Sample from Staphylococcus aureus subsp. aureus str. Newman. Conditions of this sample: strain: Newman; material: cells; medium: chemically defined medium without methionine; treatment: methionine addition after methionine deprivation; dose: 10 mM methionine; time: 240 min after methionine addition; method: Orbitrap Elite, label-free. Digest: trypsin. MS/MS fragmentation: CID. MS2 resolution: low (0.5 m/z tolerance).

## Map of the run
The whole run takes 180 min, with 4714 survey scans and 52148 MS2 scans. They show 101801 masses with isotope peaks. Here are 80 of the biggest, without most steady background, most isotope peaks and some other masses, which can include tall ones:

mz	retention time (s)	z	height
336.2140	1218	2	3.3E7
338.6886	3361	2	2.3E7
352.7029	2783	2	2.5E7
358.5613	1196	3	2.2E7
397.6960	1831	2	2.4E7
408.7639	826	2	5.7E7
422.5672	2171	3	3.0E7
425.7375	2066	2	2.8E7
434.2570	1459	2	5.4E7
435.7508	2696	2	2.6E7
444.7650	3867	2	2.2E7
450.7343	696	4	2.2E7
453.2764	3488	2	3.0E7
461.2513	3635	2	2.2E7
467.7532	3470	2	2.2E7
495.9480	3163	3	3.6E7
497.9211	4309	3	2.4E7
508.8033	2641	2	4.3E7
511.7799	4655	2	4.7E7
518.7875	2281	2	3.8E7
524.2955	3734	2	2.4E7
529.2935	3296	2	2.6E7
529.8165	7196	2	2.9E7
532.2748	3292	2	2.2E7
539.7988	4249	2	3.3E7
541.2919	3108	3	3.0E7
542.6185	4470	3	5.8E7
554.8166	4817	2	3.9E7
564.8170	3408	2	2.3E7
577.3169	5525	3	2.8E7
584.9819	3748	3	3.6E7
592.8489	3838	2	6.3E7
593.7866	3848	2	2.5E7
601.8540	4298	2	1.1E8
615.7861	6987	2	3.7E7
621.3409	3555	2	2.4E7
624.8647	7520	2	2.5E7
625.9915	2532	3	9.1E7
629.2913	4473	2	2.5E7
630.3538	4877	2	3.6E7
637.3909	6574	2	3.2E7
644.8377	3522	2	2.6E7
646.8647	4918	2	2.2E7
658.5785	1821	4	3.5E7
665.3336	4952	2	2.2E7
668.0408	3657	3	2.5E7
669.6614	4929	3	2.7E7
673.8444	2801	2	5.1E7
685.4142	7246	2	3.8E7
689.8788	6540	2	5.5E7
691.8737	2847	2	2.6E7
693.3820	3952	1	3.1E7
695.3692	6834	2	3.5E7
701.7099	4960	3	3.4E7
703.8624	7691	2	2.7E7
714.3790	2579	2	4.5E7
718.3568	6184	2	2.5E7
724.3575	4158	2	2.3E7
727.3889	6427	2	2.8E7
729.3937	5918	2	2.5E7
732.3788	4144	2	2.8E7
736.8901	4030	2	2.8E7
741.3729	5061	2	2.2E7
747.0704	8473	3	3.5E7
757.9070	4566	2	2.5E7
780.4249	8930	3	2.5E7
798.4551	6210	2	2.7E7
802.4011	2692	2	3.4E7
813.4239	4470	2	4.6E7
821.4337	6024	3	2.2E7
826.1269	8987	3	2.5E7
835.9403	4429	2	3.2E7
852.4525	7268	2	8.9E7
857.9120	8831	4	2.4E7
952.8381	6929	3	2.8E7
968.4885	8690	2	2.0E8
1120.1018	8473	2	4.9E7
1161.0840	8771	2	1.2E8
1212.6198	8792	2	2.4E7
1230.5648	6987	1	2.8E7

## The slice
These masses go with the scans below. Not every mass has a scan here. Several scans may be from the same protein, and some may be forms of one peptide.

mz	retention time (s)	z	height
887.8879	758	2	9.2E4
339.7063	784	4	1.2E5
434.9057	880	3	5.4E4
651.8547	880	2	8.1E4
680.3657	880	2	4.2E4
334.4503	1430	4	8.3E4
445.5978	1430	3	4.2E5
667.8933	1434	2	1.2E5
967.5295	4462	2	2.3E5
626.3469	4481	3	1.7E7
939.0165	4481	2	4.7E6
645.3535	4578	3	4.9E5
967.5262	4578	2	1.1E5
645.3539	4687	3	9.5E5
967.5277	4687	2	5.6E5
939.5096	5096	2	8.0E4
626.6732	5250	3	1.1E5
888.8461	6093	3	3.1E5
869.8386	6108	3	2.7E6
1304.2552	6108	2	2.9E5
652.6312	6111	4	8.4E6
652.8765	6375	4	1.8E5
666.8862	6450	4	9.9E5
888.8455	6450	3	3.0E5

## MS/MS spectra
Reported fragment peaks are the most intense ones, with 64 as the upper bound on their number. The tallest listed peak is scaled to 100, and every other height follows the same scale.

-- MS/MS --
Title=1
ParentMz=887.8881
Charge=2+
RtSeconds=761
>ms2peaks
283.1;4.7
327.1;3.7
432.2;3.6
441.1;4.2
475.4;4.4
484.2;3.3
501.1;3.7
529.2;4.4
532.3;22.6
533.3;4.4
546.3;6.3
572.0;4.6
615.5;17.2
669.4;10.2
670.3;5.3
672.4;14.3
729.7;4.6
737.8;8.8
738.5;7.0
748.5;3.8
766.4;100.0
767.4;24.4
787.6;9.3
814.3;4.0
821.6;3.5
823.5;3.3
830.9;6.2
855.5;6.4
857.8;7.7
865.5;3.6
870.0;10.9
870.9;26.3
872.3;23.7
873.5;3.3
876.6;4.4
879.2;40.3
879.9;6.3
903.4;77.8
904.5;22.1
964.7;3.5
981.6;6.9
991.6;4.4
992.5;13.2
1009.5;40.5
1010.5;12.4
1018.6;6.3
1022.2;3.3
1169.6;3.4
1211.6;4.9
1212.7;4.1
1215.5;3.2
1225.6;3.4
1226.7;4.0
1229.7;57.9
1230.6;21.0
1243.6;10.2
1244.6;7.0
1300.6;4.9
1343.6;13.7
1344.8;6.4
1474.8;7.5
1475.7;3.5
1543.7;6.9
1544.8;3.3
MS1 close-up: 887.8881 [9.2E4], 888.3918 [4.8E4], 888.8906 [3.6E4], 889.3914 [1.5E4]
Best match: (cam)-GSVMNPNDHPHGGGEGR, probability 80%
Source protein: Large ribosomal subunit protein uL2 (rplB, A6QJ89), if the peptide is right
Matched peaks: 283.1 b3-H2O, 432.2 b4, 529.2 b5-NH3, 532.3 y6, 533.3 y6 13C, 546.3 b5, 615.5 y12^2+ or a6, 669.4 y7, 670.3 y7 13C, 672.4 y13^2+, 737.8 y14^2+, 748.5 y8-H2O, 766.4 y8, 767.4 y8 13C, 787.6 y15^2+, 830.9 y16^2+, 855.5 b8-NH3, 872.3 b8, 873.5 b8 13C, 879.2 prec-H2O^2+, 903.4 y9, 904.5 y9 13C, 981.6 a9, 991.6 b9-H2O, 992.5 b9-NH3, 1009.5 b9, 1010.5 b9 13C, 1018.6 y10, 1211.6 y12-H2O, 1225.6 b11-H2O, 1229.7 y12, 1230.6 y12 13C, 1243.6 b11, 1244.6 b11 13C, 1300.6 b12, 1343.6 y13, 1344.8 y13 13C, 1474.8 y14, 1475.7 y14 13C, 1543.7 b15, 1544.8 b15 13C

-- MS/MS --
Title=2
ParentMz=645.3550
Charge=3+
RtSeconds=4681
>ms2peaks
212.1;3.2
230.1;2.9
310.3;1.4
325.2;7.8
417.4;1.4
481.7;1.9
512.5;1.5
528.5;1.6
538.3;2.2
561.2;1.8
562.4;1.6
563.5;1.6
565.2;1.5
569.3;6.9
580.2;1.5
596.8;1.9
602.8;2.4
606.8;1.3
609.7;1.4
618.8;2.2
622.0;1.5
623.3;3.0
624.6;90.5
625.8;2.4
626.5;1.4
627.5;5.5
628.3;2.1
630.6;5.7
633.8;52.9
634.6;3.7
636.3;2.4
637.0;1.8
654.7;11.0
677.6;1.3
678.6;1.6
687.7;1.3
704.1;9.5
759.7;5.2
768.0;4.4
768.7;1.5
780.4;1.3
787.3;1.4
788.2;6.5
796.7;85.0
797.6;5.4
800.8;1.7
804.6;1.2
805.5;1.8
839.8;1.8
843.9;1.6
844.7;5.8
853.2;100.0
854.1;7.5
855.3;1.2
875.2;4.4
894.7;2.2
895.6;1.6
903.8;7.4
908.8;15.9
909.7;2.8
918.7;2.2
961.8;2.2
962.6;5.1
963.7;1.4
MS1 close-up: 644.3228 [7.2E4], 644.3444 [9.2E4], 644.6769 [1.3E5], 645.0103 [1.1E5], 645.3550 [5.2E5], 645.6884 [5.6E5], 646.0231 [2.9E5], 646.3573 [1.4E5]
Best match: (cam)-ATIGQVGNLQHELVNVGK, probability 85%
Source protein: Large ribosomal subunit protein uL2 (rplB, A6QJ89)
Matched peaks: 212.1 b2-H2O, 230.1 b2, 325.2 b3-H2O, 627.5 b6, 628.3 b6 13C, 654.7 y12^2+, 704.1 y13^2+, 768.0 y14^2+, 796.7 y15^2+, 853.2 y16^2+, 903.8 y17^2+

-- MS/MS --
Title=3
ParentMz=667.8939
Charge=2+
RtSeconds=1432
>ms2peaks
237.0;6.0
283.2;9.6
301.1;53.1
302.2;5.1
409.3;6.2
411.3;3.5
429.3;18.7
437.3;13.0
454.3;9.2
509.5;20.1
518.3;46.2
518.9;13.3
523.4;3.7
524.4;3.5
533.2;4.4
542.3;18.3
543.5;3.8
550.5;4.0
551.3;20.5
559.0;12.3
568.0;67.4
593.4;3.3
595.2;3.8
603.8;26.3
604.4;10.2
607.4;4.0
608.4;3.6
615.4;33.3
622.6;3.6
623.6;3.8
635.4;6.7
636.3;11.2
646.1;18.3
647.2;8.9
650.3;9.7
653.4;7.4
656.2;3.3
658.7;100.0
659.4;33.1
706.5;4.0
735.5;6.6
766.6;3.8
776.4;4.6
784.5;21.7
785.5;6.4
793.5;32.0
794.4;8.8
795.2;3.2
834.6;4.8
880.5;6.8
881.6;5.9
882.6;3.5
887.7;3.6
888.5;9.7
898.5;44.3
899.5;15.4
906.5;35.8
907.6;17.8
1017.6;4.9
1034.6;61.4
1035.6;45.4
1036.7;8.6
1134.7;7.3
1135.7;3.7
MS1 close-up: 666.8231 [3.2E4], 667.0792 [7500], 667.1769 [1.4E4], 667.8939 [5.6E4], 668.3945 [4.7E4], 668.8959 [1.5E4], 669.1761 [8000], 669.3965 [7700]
Best match: TVVHNIELKPGK, probability 99%
Source protein: Large ribosomal subunit protein uL2 (rplB, A6QJ89)
Matched peaks: 283.2 y3-H2O, 301.1 y3, 409.3 a4, 411.3 y4-H2O, 429.3 y4, 437.3 b4, 518.3 y9^2+, 523.4 a5, 542.3 y5, 543.5 y5 13C, 551.3 b5, 559.0 y10-H2O^2+, 568.0 y10^2+, 653.4 y6-H2O, 658.7 prec-H2O^2+, 766.6 y7-H2O, 776.4 b7-NH3, 784.5 y7, 785.5 y7 13C, 793.5 b7, 794.4 b7 13C, 880.5 y8-H2O, 888.5 b8-H2O, 898.5 y8, 899.5 y8 13C, 906.5 b8, 907.6 b8 13C, 1034.6 b9, 1035.6 y9, 1036.7 y9 13C, 1134.7 y10, 1135.7 y10 13C

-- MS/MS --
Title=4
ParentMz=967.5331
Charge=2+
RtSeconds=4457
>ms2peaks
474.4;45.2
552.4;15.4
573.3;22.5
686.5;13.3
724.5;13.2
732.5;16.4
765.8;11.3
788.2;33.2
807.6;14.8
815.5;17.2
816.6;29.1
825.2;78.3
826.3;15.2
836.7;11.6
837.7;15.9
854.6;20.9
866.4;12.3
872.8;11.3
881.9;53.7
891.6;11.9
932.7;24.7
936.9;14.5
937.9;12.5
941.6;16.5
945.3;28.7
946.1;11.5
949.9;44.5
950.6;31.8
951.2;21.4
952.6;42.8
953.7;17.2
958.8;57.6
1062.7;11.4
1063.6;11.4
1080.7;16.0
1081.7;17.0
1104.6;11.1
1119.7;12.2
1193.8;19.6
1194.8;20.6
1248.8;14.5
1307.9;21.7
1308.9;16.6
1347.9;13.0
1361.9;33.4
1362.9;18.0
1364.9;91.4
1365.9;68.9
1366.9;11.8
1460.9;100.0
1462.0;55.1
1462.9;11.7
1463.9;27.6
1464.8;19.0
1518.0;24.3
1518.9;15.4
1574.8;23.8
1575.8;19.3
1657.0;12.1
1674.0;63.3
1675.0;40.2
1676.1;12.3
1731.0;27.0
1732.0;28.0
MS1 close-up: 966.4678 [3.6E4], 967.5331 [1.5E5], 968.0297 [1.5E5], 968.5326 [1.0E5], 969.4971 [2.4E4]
Best match: no reliable match

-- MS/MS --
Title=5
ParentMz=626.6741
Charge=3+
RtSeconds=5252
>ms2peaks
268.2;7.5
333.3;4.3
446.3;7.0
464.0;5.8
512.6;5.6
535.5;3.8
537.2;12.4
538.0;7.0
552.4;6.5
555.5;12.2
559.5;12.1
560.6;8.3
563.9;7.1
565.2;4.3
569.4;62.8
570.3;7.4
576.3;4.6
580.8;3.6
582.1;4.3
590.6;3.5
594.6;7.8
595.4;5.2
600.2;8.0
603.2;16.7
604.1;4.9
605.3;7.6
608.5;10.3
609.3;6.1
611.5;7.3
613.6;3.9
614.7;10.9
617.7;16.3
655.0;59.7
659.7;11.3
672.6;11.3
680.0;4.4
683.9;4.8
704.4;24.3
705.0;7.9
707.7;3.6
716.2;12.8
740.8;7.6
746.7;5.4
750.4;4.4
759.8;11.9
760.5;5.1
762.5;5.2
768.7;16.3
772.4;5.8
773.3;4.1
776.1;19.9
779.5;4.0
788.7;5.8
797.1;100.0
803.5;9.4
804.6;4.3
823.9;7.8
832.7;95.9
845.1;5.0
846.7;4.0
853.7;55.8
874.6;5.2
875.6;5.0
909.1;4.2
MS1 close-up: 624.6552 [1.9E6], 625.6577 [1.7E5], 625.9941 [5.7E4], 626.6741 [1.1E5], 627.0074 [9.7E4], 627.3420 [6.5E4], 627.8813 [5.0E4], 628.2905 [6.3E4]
Relative to scan 2, the neutral mass is about 56.04 Da lighter. Shared peaks include that scan's y12^2+, y13^2+, y15^2+ and y16^2+.
Best match: ATIGQVGNLQHELVN(deam)VGK, probability 65%; alternatively ATIGQVGNLQ(deam)HELVNVGK, probability 20%; alternatively ATIGQVGN(deam)LQHELVNVGK, probability 5%
The fragments leave the site open.
Source protein: Large ribosomal subunit protein uL2 (rplB, A6QJ89)
Matched peaks (best match): 569.4 y10^2+, 603.2 y17^3+, 655.0 y12^2+, 672.6 b13-H2O^2+, 704.4 y13^2+, 768.7 y14^2+, 797.1 y15^2+, 853.7 y16^2+

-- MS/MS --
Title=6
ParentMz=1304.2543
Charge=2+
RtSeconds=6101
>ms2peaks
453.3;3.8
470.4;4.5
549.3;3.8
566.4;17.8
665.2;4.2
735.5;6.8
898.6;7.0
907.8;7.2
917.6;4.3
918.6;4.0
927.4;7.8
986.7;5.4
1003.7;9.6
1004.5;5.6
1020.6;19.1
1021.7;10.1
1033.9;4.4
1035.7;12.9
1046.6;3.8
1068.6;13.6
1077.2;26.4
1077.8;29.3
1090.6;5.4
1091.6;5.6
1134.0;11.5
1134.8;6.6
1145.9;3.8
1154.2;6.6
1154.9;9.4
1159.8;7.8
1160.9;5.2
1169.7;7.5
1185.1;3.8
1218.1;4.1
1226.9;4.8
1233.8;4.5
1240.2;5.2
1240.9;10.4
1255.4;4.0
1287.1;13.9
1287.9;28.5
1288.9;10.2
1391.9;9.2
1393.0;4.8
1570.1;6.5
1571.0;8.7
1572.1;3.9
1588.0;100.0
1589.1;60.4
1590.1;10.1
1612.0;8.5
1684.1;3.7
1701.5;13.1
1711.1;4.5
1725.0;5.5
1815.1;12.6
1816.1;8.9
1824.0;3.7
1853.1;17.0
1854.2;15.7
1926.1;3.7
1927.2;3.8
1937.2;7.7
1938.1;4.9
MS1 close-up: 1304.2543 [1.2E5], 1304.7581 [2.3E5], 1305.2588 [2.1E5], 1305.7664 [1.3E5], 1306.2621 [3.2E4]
Relative to scan 3, the neutral mass is about 1272.72 Da heavier. Recurring here: scan 3's y8 and y9. Shifted by that mass: scan 3's b5 to 1824.0 (b18 here), y5 to 1815.1 (y17 here).
Best match: VGNALPLQNIPVGTVVHNIELKPGK, probability 99%
Source protein: Large ribosomal subunit protein uL2 (rplB, A6QJ89)
Matched peaks: 898.6 y8, 1003.7 b10-NH3, 1020.6 b10, 1021.7 b10 13C, 1035.7 y9, 1077.2 y20^2+, 1134.0 y21^2+, 1154.2 b22^2+, 1233.8 y11, 1391.9 y13, 1393.0 y13 13C, 1570.1 y15-H2O, 1571.0 y15-NH3, 1572.1 y15-NH3 13C, 1588.0 y15, 1589.1 y15 13C, 1684.1 y16-NH3, 1815.1 y17, 1816.1 y17 13C, 1824.0 b18, 1926.1 y18-NH3, 1927.2 y18-NH3 13C, 1937.2 b19, 1938.1 b19 13C

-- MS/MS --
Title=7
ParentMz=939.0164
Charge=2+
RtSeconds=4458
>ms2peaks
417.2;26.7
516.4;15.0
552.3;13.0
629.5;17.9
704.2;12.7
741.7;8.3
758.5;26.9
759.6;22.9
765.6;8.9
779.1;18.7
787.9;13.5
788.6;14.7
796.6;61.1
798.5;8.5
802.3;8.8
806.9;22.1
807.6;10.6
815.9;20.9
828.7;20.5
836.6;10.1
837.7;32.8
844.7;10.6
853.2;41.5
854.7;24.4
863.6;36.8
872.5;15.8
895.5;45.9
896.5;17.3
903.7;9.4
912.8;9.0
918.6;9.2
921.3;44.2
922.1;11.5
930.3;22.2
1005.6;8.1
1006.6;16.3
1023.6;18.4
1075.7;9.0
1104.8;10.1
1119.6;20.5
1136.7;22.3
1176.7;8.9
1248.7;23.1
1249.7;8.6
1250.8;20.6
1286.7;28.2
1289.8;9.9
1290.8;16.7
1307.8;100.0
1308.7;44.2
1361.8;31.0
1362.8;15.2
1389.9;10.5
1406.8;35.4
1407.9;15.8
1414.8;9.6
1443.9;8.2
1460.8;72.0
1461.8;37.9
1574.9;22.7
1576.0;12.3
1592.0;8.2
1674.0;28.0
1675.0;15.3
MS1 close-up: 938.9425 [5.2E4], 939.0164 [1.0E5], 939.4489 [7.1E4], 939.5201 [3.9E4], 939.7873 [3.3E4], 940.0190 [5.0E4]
Compared with scan 2, this peptide measures about 57.02 Da lighter. Recurring here: scan 2's y13^2+, y15^2+, y16^2+ and y17^2+.
Best match: ATIGQVGNLQHELVNVGK, probability 99%
Source protein: Large ribosomal subunit protein uL2 (rplB, A6QJ89)
Matched peaks: 417.2 y4, 516.4 y5, 552.3 b6-H2O, 629.5 y6, 704.2 y13^2+, 758.5 y7, 796.6 y15^2+, 836.6 b9-H2O, 837.7 b16^2+, 853.2 y16^2+, 854.7 b9, 895.5 y8, 896.5 y8 13C, 903.7 y17^2+, 930.3 prec-H2O^2+, 1005.6 y9-H2O, 1006.6 y9-NH3, 1023.6 y9, 1119.6 b11, 1136.7 y10, 1248.7 b12, 1249.7 b12 13C, 1250.8 y11, 1289.8 y12-H2O, 1290.8 y12-NH3, 1307.8 y12, 1308.7 y12 13C, 1361.8 b13, 1362.8 b13 13C, 1406.8 y13, 1407.9 y13 13C, 1460.8 b14, 1461.8 b14 13C, 1574.9 b15, 1576.0 b15 13C, 1592.0 y15, 1674.0 b16, 1675.0 b16 13C

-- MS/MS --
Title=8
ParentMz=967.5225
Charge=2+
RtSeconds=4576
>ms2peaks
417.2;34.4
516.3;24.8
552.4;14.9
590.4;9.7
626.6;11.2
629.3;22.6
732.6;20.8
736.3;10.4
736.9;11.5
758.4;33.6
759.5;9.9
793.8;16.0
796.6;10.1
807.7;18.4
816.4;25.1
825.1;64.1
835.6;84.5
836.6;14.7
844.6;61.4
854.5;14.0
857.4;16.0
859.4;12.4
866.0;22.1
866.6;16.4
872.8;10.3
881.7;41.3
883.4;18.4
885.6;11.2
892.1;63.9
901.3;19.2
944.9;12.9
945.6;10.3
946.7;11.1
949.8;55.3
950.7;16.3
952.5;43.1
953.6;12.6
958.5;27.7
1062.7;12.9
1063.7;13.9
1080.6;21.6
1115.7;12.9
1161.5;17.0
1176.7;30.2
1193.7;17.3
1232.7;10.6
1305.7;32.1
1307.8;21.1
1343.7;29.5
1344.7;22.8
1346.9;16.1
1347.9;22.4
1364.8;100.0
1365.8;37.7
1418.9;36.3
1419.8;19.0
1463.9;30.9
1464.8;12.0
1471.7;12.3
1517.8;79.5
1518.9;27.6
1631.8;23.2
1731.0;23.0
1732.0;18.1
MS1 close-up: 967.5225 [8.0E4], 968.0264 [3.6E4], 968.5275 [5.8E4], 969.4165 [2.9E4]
Compared with scan 7, the neutral mass is about 57.01 Da heavier. Shared peaks include scan 7's b9, y4, y5, y6 and y7. Shifted by that mass: scan 7's b11 to 1176.7, b12 to 1305.7, b13 to 1418.9, b14 to 1517.8, b15 to 1631.8.
Best match: ATIGQVGNLQH(cam)ELVNVGK, probability 90%
Source protein: Large ribosomal subunit protein uL2 (rplB, A6QJ89)
Matched peaks: 417.2 y4, 516.3 y5, 552.4 b6-H2O, 629.3 y6, 732.6 y13^2+, 758.4 y7, 759.5 y7 13C, 796.6 y14^2+, 825.1 y15^2+, 854.5 b9, 866.0 b16^2+, 881.7 y16^2+, 952.5 y8, 953.6 y8 13C, 958.5 prec-H2O^2+, 1080.6 y9, 1176.7 b11, 1193.7 y10, 1305.7 b12, 1307.8 y11, 1364.8 y12, 1365.8 y12 13C, 1418.9 b13, 1419.8 b13 13C, 1463.9 y13, 1464.8 y13 13C, 1517.8 b14, 1518.9 b14 13C, 1631.8 b15, 1731.0 b16, 1732.0 b16 13C

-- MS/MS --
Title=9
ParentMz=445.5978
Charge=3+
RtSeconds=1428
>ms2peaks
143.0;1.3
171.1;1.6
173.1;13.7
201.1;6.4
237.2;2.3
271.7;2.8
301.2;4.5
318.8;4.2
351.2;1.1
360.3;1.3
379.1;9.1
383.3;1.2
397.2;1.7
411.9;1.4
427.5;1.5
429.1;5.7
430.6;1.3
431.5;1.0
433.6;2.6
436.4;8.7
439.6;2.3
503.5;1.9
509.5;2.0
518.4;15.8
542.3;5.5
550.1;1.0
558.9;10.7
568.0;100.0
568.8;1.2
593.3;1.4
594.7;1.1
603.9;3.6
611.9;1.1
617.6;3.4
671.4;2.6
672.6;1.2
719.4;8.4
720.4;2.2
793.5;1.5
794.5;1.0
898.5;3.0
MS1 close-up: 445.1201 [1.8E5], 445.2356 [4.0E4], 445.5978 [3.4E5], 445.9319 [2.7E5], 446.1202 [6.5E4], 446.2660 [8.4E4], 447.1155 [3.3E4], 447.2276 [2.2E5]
Same neutral mass as scan 3, in a different charge state and at about the same time. Recurring here: scan 3's y3, y4, y5, y8, y9^2+ and y10^2+.
Best match: TVVHNIELKPGK, probability 99%
Source protein: Large ribosomal subunit protein uL2 (rplB, A6QJ89)
Matched peaks: 173.1 a2, 201.1 b2, 271.7 y5^2+, 301.2 y3, 379.1 y10^3+, 429.1 y4, 439.6 prec-H2O^3+, 518.4 y9^2+, 542.3 y5, 558.9 y10-H2O^2+, 568.0 y10^2+, 617.6 y11^2+, 671.4 y6, 672.6 y6 13C, 898.5 y8

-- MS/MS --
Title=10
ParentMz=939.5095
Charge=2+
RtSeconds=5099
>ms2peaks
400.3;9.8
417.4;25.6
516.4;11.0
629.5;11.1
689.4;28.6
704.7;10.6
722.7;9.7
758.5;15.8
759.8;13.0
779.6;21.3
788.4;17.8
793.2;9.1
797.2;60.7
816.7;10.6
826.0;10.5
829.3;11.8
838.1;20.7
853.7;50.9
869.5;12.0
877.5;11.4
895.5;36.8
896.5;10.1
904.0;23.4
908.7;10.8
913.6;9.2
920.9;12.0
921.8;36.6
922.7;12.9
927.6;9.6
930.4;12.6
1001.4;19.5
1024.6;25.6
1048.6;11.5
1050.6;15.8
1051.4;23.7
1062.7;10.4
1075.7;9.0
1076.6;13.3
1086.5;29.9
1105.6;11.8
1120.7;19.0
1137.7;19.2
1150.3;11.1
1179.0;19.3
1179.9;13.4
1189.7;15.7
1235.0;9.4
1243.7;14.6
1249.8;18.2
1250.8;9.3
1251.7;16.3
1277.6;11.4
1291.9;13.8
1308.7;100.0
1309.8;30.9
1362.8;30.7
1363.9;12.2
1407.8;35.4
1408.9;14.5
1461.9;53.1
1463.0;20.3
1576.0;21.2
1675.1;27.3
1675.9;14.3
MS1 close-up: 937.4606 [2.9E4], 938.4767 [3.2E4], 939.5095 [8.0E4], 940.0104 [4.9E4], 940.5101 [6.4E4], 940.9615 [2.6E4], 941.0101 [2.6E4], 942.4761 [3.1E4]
Against scan 7, the neutral mass is about 0.99 Da heavier. Shared peaks include scan 7's b16^2+, y4, y5, y6, y7, y8, y13^2+ and y17^2+.
Best match: ATIGQVGNLQ(deam)HELVNVGK, probability 98%
Source protein: Large ribosomal subunit protein uL2 (rplB, A6QJ89)
Matched peaks: 400.3 y4-NH3, 417.4 y4, 516.4 y5, 629.5 y6, 704.7 y13^2+, 758.5 y7, 797.2 y15^2+, 838.1 b16^2+, 853.7 y16^2+, 895.5 y8, 896.5 y8 13C, 904.0 y17^2+, 1024.6 y9, 1120.7 b11 or y10-NH3, 1137.7 y10, 1249.8 b12, 1250.8 b12 13C, 1251.7 y11, 1308.7 y12, 1309.8 y12 13C, 1362.8 b13, 1363.9 b13 13C, 1407.8 y13, 1408.9 y13 13C, 1461.9 b14, 1463.0 b14 13C, 1576.0 b15, 1675.1 b16, 1675.9 b16 13C

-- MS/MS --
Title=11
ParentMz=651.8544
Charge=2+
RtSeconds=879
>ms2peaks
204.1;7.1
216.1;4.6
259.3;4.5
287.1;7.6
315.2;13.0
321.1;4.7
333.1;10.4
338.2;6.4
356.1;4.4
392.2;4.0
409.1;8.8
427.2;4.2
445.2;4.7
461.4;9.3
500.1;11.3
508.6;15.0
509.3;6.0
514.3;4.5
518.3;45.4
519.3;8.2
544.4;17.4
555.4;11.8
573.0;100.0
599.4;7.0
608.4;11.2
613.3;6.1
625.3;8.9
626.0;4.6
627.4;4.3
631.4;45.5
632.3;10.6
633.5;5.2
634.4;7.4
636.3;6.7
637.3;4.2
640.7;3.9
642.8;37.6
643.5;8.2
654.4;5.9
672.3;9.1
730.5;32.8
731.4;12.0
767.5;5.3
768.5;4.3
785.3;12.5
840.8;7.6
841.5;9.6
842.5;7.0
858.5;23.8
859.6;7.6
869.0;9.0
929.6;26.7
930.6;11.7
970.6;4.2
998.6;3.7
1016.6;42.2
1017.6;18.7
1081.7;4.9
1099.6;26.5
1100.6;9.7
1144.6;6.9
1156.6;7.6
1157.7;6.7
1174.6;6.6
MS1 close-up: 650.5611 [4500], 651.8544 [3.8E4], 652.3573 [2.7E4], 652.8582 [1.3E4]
Best match: SAGASAQVLGKEGK, probability 99%
Source protein: Large ribosomal subunit protein uL2 (rplB, A6QJ89)
Matched peaks: 204.1 y2, 216.1 b3, 287.1 b4, 315.2 y3-H2O, 333.1 y3, 356.1 b5-H2O, 427.2 b6-H2O, 445.2 b6, 461.4 y4, 518.3 y5, 519.3 y5 13C, 544.4 y11^2+, 573.0 y12^2+, 608.4 y13^2+, 613.3 y6-H2O, 631.4 y6, 632.3 y6 13C, 642.8 prec-H2O^2+, 654.4 b8-H2O, 672.3 b8, 730.5 y7, 731.4 y7 13C, 767.5 b9-H2O, 785.3 b9, 841.5 y8-NH3, 842.5 b10, 858.5 y8, 859.6 y8 13C, 929.6 y9, 930.6 y9 13C, 970.6 b11, 998.6 y10-H2O, 1016.6 y10, 1017.6 y10 13C, 1081.7 b12-H2O, 1099.6 b12, 1100.6 b12 13C, 1144.6 y12, 1156.6 b13, 1157.7 b13 13C

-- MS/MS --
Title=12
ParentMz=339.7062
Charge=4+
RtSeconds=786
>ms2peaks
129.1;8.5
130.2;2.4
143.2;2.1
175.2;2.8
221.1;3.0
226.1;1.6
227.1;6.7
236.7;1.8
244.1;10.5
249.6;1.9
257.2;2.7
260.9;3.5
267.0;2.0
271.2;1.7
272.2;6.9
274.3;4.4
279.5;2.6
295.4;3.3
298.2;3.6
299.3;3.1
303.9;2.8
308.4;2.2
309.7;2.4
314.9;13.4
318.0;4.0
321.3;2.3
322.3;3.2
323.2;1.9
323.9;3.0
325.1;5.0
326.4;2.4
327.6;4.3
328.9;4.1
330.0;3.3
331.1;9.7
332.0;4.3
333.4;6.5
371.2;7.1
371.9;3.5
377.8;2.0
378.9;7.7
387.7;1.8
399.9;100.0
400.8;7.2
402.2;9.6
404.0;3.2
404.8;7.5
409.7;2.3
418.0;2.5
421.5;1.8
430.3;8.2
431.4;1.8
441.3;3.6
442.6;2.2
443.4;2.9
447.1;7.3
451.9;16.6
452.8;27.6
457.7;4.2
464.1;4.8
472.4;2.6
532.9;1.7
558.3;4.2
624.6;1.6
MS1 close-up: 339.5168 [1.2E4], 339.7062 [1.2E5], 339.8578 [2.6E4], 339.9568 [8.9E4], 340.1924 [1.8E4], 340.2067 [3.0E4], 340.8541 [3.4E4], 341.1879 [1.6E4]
Best match: SRWKGIRPTVR, probability 98%
Source protein: Large ribosomal subunit protein uL2 (rplB, A6QJ89)
Matched peaks: 175.2 y1, 244.1 b2, 274.3 y2, 314.9 y5^2+, 399.9 y7^2+, 402.2 a3, 430.3 b3, 431.4 b3 13C, 472.4 y4, 558.3 b4

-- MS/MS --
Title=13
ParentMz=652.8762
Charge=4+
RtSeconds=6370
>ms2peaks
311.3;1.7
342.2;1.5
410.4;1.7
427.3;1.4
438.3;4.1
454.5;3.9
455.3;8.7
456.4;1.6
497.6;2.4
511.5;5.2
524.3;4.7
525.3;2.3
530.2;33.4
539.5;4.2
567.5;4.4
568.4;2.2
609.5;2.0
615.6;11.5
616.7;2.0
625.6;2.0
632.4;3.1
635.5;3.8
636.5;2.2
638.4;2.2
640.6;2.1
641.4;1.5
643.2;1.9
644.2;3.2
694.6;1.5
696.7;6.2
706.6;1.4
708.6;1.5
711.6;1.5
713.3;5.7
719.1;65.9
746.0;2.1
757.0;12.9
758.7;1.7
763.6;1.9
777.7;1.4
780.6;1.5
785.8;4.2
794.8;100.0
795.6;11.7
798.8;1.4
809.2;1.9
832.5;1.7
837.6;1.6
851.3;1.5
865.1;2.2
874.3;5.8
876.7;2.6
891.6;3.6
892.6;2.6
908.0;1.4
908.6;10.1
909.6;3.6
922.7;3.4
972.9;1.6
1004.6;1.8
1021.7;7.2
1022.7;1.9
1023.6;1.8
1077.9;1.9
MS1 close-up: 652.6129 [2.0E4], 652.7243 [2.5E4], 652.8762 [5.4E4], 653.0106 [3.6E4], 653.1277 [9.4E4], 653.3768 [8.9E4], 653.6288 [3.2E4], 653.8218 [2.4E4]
Best match: VGNALPLQN(deam)IPVGTVVHNIELKPGK, probability 65%; alternatively VGNALPLQ(deam)NIPVGTVVHNIELKPGK, probability 15%
The fragments leave the site open.
Source protein: Large ribosomal subunit protein uL2 (rplB, A6QJ89), if the peptide is right
Matched peaks (best match): 438.3 b5-NH3, 455.3 b5, 456.4 b5 13C, 530.2 y15^3+, 696.7 y13^2+, 719.1 y20^3+, 746.0 y14^2+, 794.8 y15^2+, 891.6 b9-NH3, 892.6 b9-NH3 13C, 908.6 b9 or y17^2+, 1021.7 b10, 1022.7 b10 13C

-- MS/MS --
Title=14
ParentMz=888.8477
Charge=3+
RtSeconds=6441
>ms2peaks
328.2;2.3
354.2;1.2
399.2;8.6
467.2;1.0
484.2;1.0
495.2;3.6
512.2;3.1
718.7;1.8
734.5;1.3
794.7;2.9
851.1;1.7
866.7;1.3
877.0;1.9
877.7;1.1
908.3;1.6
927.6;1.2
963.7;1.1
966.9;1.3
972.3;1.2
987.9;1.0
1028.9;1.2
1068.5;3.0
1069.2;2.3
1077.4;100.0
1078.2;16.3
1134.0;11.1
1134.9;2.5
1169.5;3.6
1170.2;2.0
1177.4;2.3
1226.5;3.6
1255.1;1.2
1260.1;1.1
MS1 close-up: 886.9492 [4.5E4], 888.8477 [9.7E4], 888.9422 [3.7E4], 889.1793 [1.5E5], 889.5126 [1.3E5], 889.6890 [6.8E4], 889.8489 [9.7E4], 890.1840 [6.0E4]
Best match: (cam)-VGNALPLQNIPVGTVVHNIELKPGK, probability 85%
Source protein: Large ribosomal subunit protein uL2 (rplB, A6QJ89)
Matched peaks: 328.2 b3, 399.2 b4, 495.2 b5-NH3, 512.2 b5, 794.7 y15^2+, 1077.4 y20^2+, 1134.0 y21^2+, 1169.5 y22^2+, 1226.5 y23^2+

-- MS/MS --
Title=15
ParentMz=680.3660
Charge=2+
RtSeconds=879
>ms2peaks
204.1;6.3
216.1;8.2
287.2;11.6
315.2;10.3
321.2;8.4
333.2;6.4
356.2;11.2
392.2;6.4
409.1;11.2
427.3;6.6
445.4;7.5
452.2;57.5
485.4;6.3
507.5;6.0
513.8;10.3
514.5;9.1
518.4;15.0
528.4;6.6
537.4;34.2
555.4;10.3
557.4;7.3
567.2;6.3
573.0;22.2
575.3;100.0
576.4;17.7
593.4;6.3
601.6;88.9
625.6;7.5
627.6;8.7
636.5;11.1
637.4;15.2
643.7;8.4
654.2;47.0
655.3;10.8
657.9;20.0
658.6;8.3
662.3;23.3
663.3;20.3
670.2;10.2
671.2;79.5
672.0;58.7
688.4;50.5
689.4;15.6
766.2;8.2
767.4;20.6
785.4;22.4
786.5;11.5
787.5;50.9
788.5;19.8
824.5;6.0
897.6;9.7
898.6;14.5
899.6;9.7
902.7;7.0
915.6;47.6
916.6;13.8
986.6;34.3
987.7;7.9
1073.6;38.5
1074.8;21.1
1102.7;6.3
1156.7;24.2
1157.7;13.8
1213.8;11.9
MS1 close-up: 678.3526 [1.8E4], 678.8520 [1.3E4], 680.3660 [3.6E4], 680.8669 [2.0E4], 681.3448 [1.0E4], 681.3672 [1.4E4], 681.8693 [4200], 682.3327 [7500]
Compared with scan 11, the neutral mass is about 57.02 Da heavier. The peaks in common include that scan's b3, b4, b6, b9, y2 and y3. Shifted by that mass: scan 11's b12 to 1156.7, b13 to 1213.8, y4 to 518.4, y5 to 575.3, y6 to 688.4.
Best match: SAGASAQVLGK(cam)EGK, probability 70%
Source protein: Large ribosomal subunit protein uL2 (rplB, A6QJ89), if the peptide is right
Matched peaks: 204.1 y2, 216.1 b3, 287.2 b4, 315.2 y3-H2O, 333.2 y3, 356.2 b5-H2O, 427.3 b6-H2O, 445.4 b6, 514.5 b11^2+, 518.4 y4, 528.4 y10-H2O^2+, 537.4 y10^2+, 557.4 y5-H2O, 573.0 y11^2+ or b7, 575.3 y5, 576.4 y5 13C, 601.6 y12^2+, 671.2 prec-H2O^2+, 688.4 y6, 689.4 y6 13C, 767.4 b9-H2O, 785.4 b9, 786.5 b9 13C, 787.5 y7, 788.5 y7 13C, 824.5 b10-H2O, 897.6 y8-H2O, 898.6 y8-NH3, 899.6 y8-NH3 13C, 915.6 y8, 916.6 y8 13C, 986.6 y9, 987.7 y9 13C, 1073.6 y10, 1074.8 y10 13C, 1156.7 b12, 1157.7 b12 13C, 1213.8 b13

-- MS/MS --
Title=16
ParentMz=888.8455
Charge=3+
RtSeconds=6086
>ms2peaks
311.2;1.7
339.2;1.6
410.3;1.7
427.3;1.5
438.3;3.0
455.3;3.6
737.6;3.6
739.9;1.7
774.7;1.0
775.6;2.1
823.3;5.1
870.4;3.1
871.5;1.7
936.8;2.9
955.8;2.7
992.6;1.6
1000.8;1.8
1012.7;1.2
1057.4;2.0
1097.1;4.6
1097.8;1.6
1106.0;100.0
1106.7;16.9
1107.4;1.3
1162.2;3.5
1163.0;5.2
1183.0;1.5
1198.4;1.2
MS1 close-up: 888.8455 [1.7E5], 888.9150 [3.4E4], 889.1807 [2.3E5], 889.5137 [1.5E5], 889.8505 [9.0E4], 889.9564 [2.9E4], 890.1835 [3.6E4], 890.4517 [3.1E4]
Best match: VGNALPLQNIPVGTVVHNIELK(cam)PGK, probability 20%; alternatively VGNALPLQNIPVGTVVH(cam)NIELKPGK, probability 10%; alternatively VGNALPLQNIPVGTVVHNIE(cam)LKPGK, probability 5%
The fragments leave the site open.
Source protein: Large ribosomal subunit protein uL2 (rplB, A6QJ89), if the peptide is right
Matched peaks (best match): 438.3 b5-NH3, 455.3 b5, 870.4 y16-H2O^2+, 936.8 y17^2+, 955.8 y8, 1057.4 y19^2+, 1106.0 y20^2+, 1162.2 y21^2+

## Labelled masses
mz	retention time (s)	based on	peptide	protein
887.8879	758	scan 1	(cam)-GSVMNPNDHPHGGGEGR (uncertain)	rplB, if the peptide is right
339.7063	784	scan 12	SRWKGIRPTVR	rplB
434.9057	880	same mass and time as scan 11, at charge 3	SAGASAQVLGKEGK	rplB
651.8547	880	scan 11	SAGASAQVLGKEGK	rplB
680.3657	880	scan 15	SAGASAQVLGK(cam)EGK (uncertain)	rplB, if the peptide is right
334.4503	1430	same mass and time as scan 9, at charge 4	TVVHNIELKPGK	rplB
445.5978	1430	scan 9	TVVHNIELKPGK	rplB
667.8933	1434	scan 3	TVVHNIELKPGK	rplB
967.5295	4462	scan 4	not assigned	-
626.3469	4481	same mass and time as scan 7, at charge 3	ATIGQVGNLQHELVNVGK	rplB
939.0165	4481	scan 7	ATIGQVGNLQHELVNVGK	rplB
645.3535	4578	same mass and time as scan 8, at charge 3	ATIGQVGNLQH(cam)ELVNVGK	rplB
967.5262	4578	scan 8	ATIGQVGNLQH(cam)ELVNVGK	rplB
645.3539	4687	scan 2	(cam)-ATIGQVGNLQHELVNVGK	rplB
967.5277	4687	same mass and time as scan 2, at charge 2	(cam)-ATIGQVGNLQHELVNVGK	rplB
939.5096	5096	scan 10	ATIGQVGNLQ(deam)HELVNVGK	rplB
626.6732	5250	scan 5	ATIGQVGNLQHELVN(deam)VGK (site uncertain)	rplB
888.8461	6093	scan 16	VGNALPLQNIPVGTVVHNIELK(cam)PGK (only a guess)	rplB, if the peptide is right
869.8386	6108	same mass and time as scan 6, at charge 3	VGNALPLQNIPVGTVVHNIELKPGK	rplB
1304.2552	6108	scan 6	VGNALPLQNIPVGTVVHNIELKPGK	rplB
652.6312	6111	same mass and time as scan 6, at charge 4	VGNALPLQNIPVGTVVHNIELKPGK	rplB
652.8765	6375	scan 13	VGNALPLQN(deam)IPVGTVVHNIELKPGK (uncertain)	rplB, if the peptide is right
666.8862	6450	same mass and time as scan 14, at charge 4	(cam)-VGNALPLQNIPVGTVVHNIELKPGK	rplB
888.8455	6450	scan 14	(cam)-VGNALPLQNIPVGTVVHNIELKPGK	rplB

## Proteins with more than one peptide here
- Scans 2, 3, 5, 6, 7, 8, 9, 10, 11, 12 and 14: 5 peptides of Large ribosomal subunit protein uL2 (rplB, A6QJ89). These scans cover residues 126-150, 157-170, 190-207 and 211-221 of its 277 residues. Scans 1, 13, 15 and 16 may belong here too.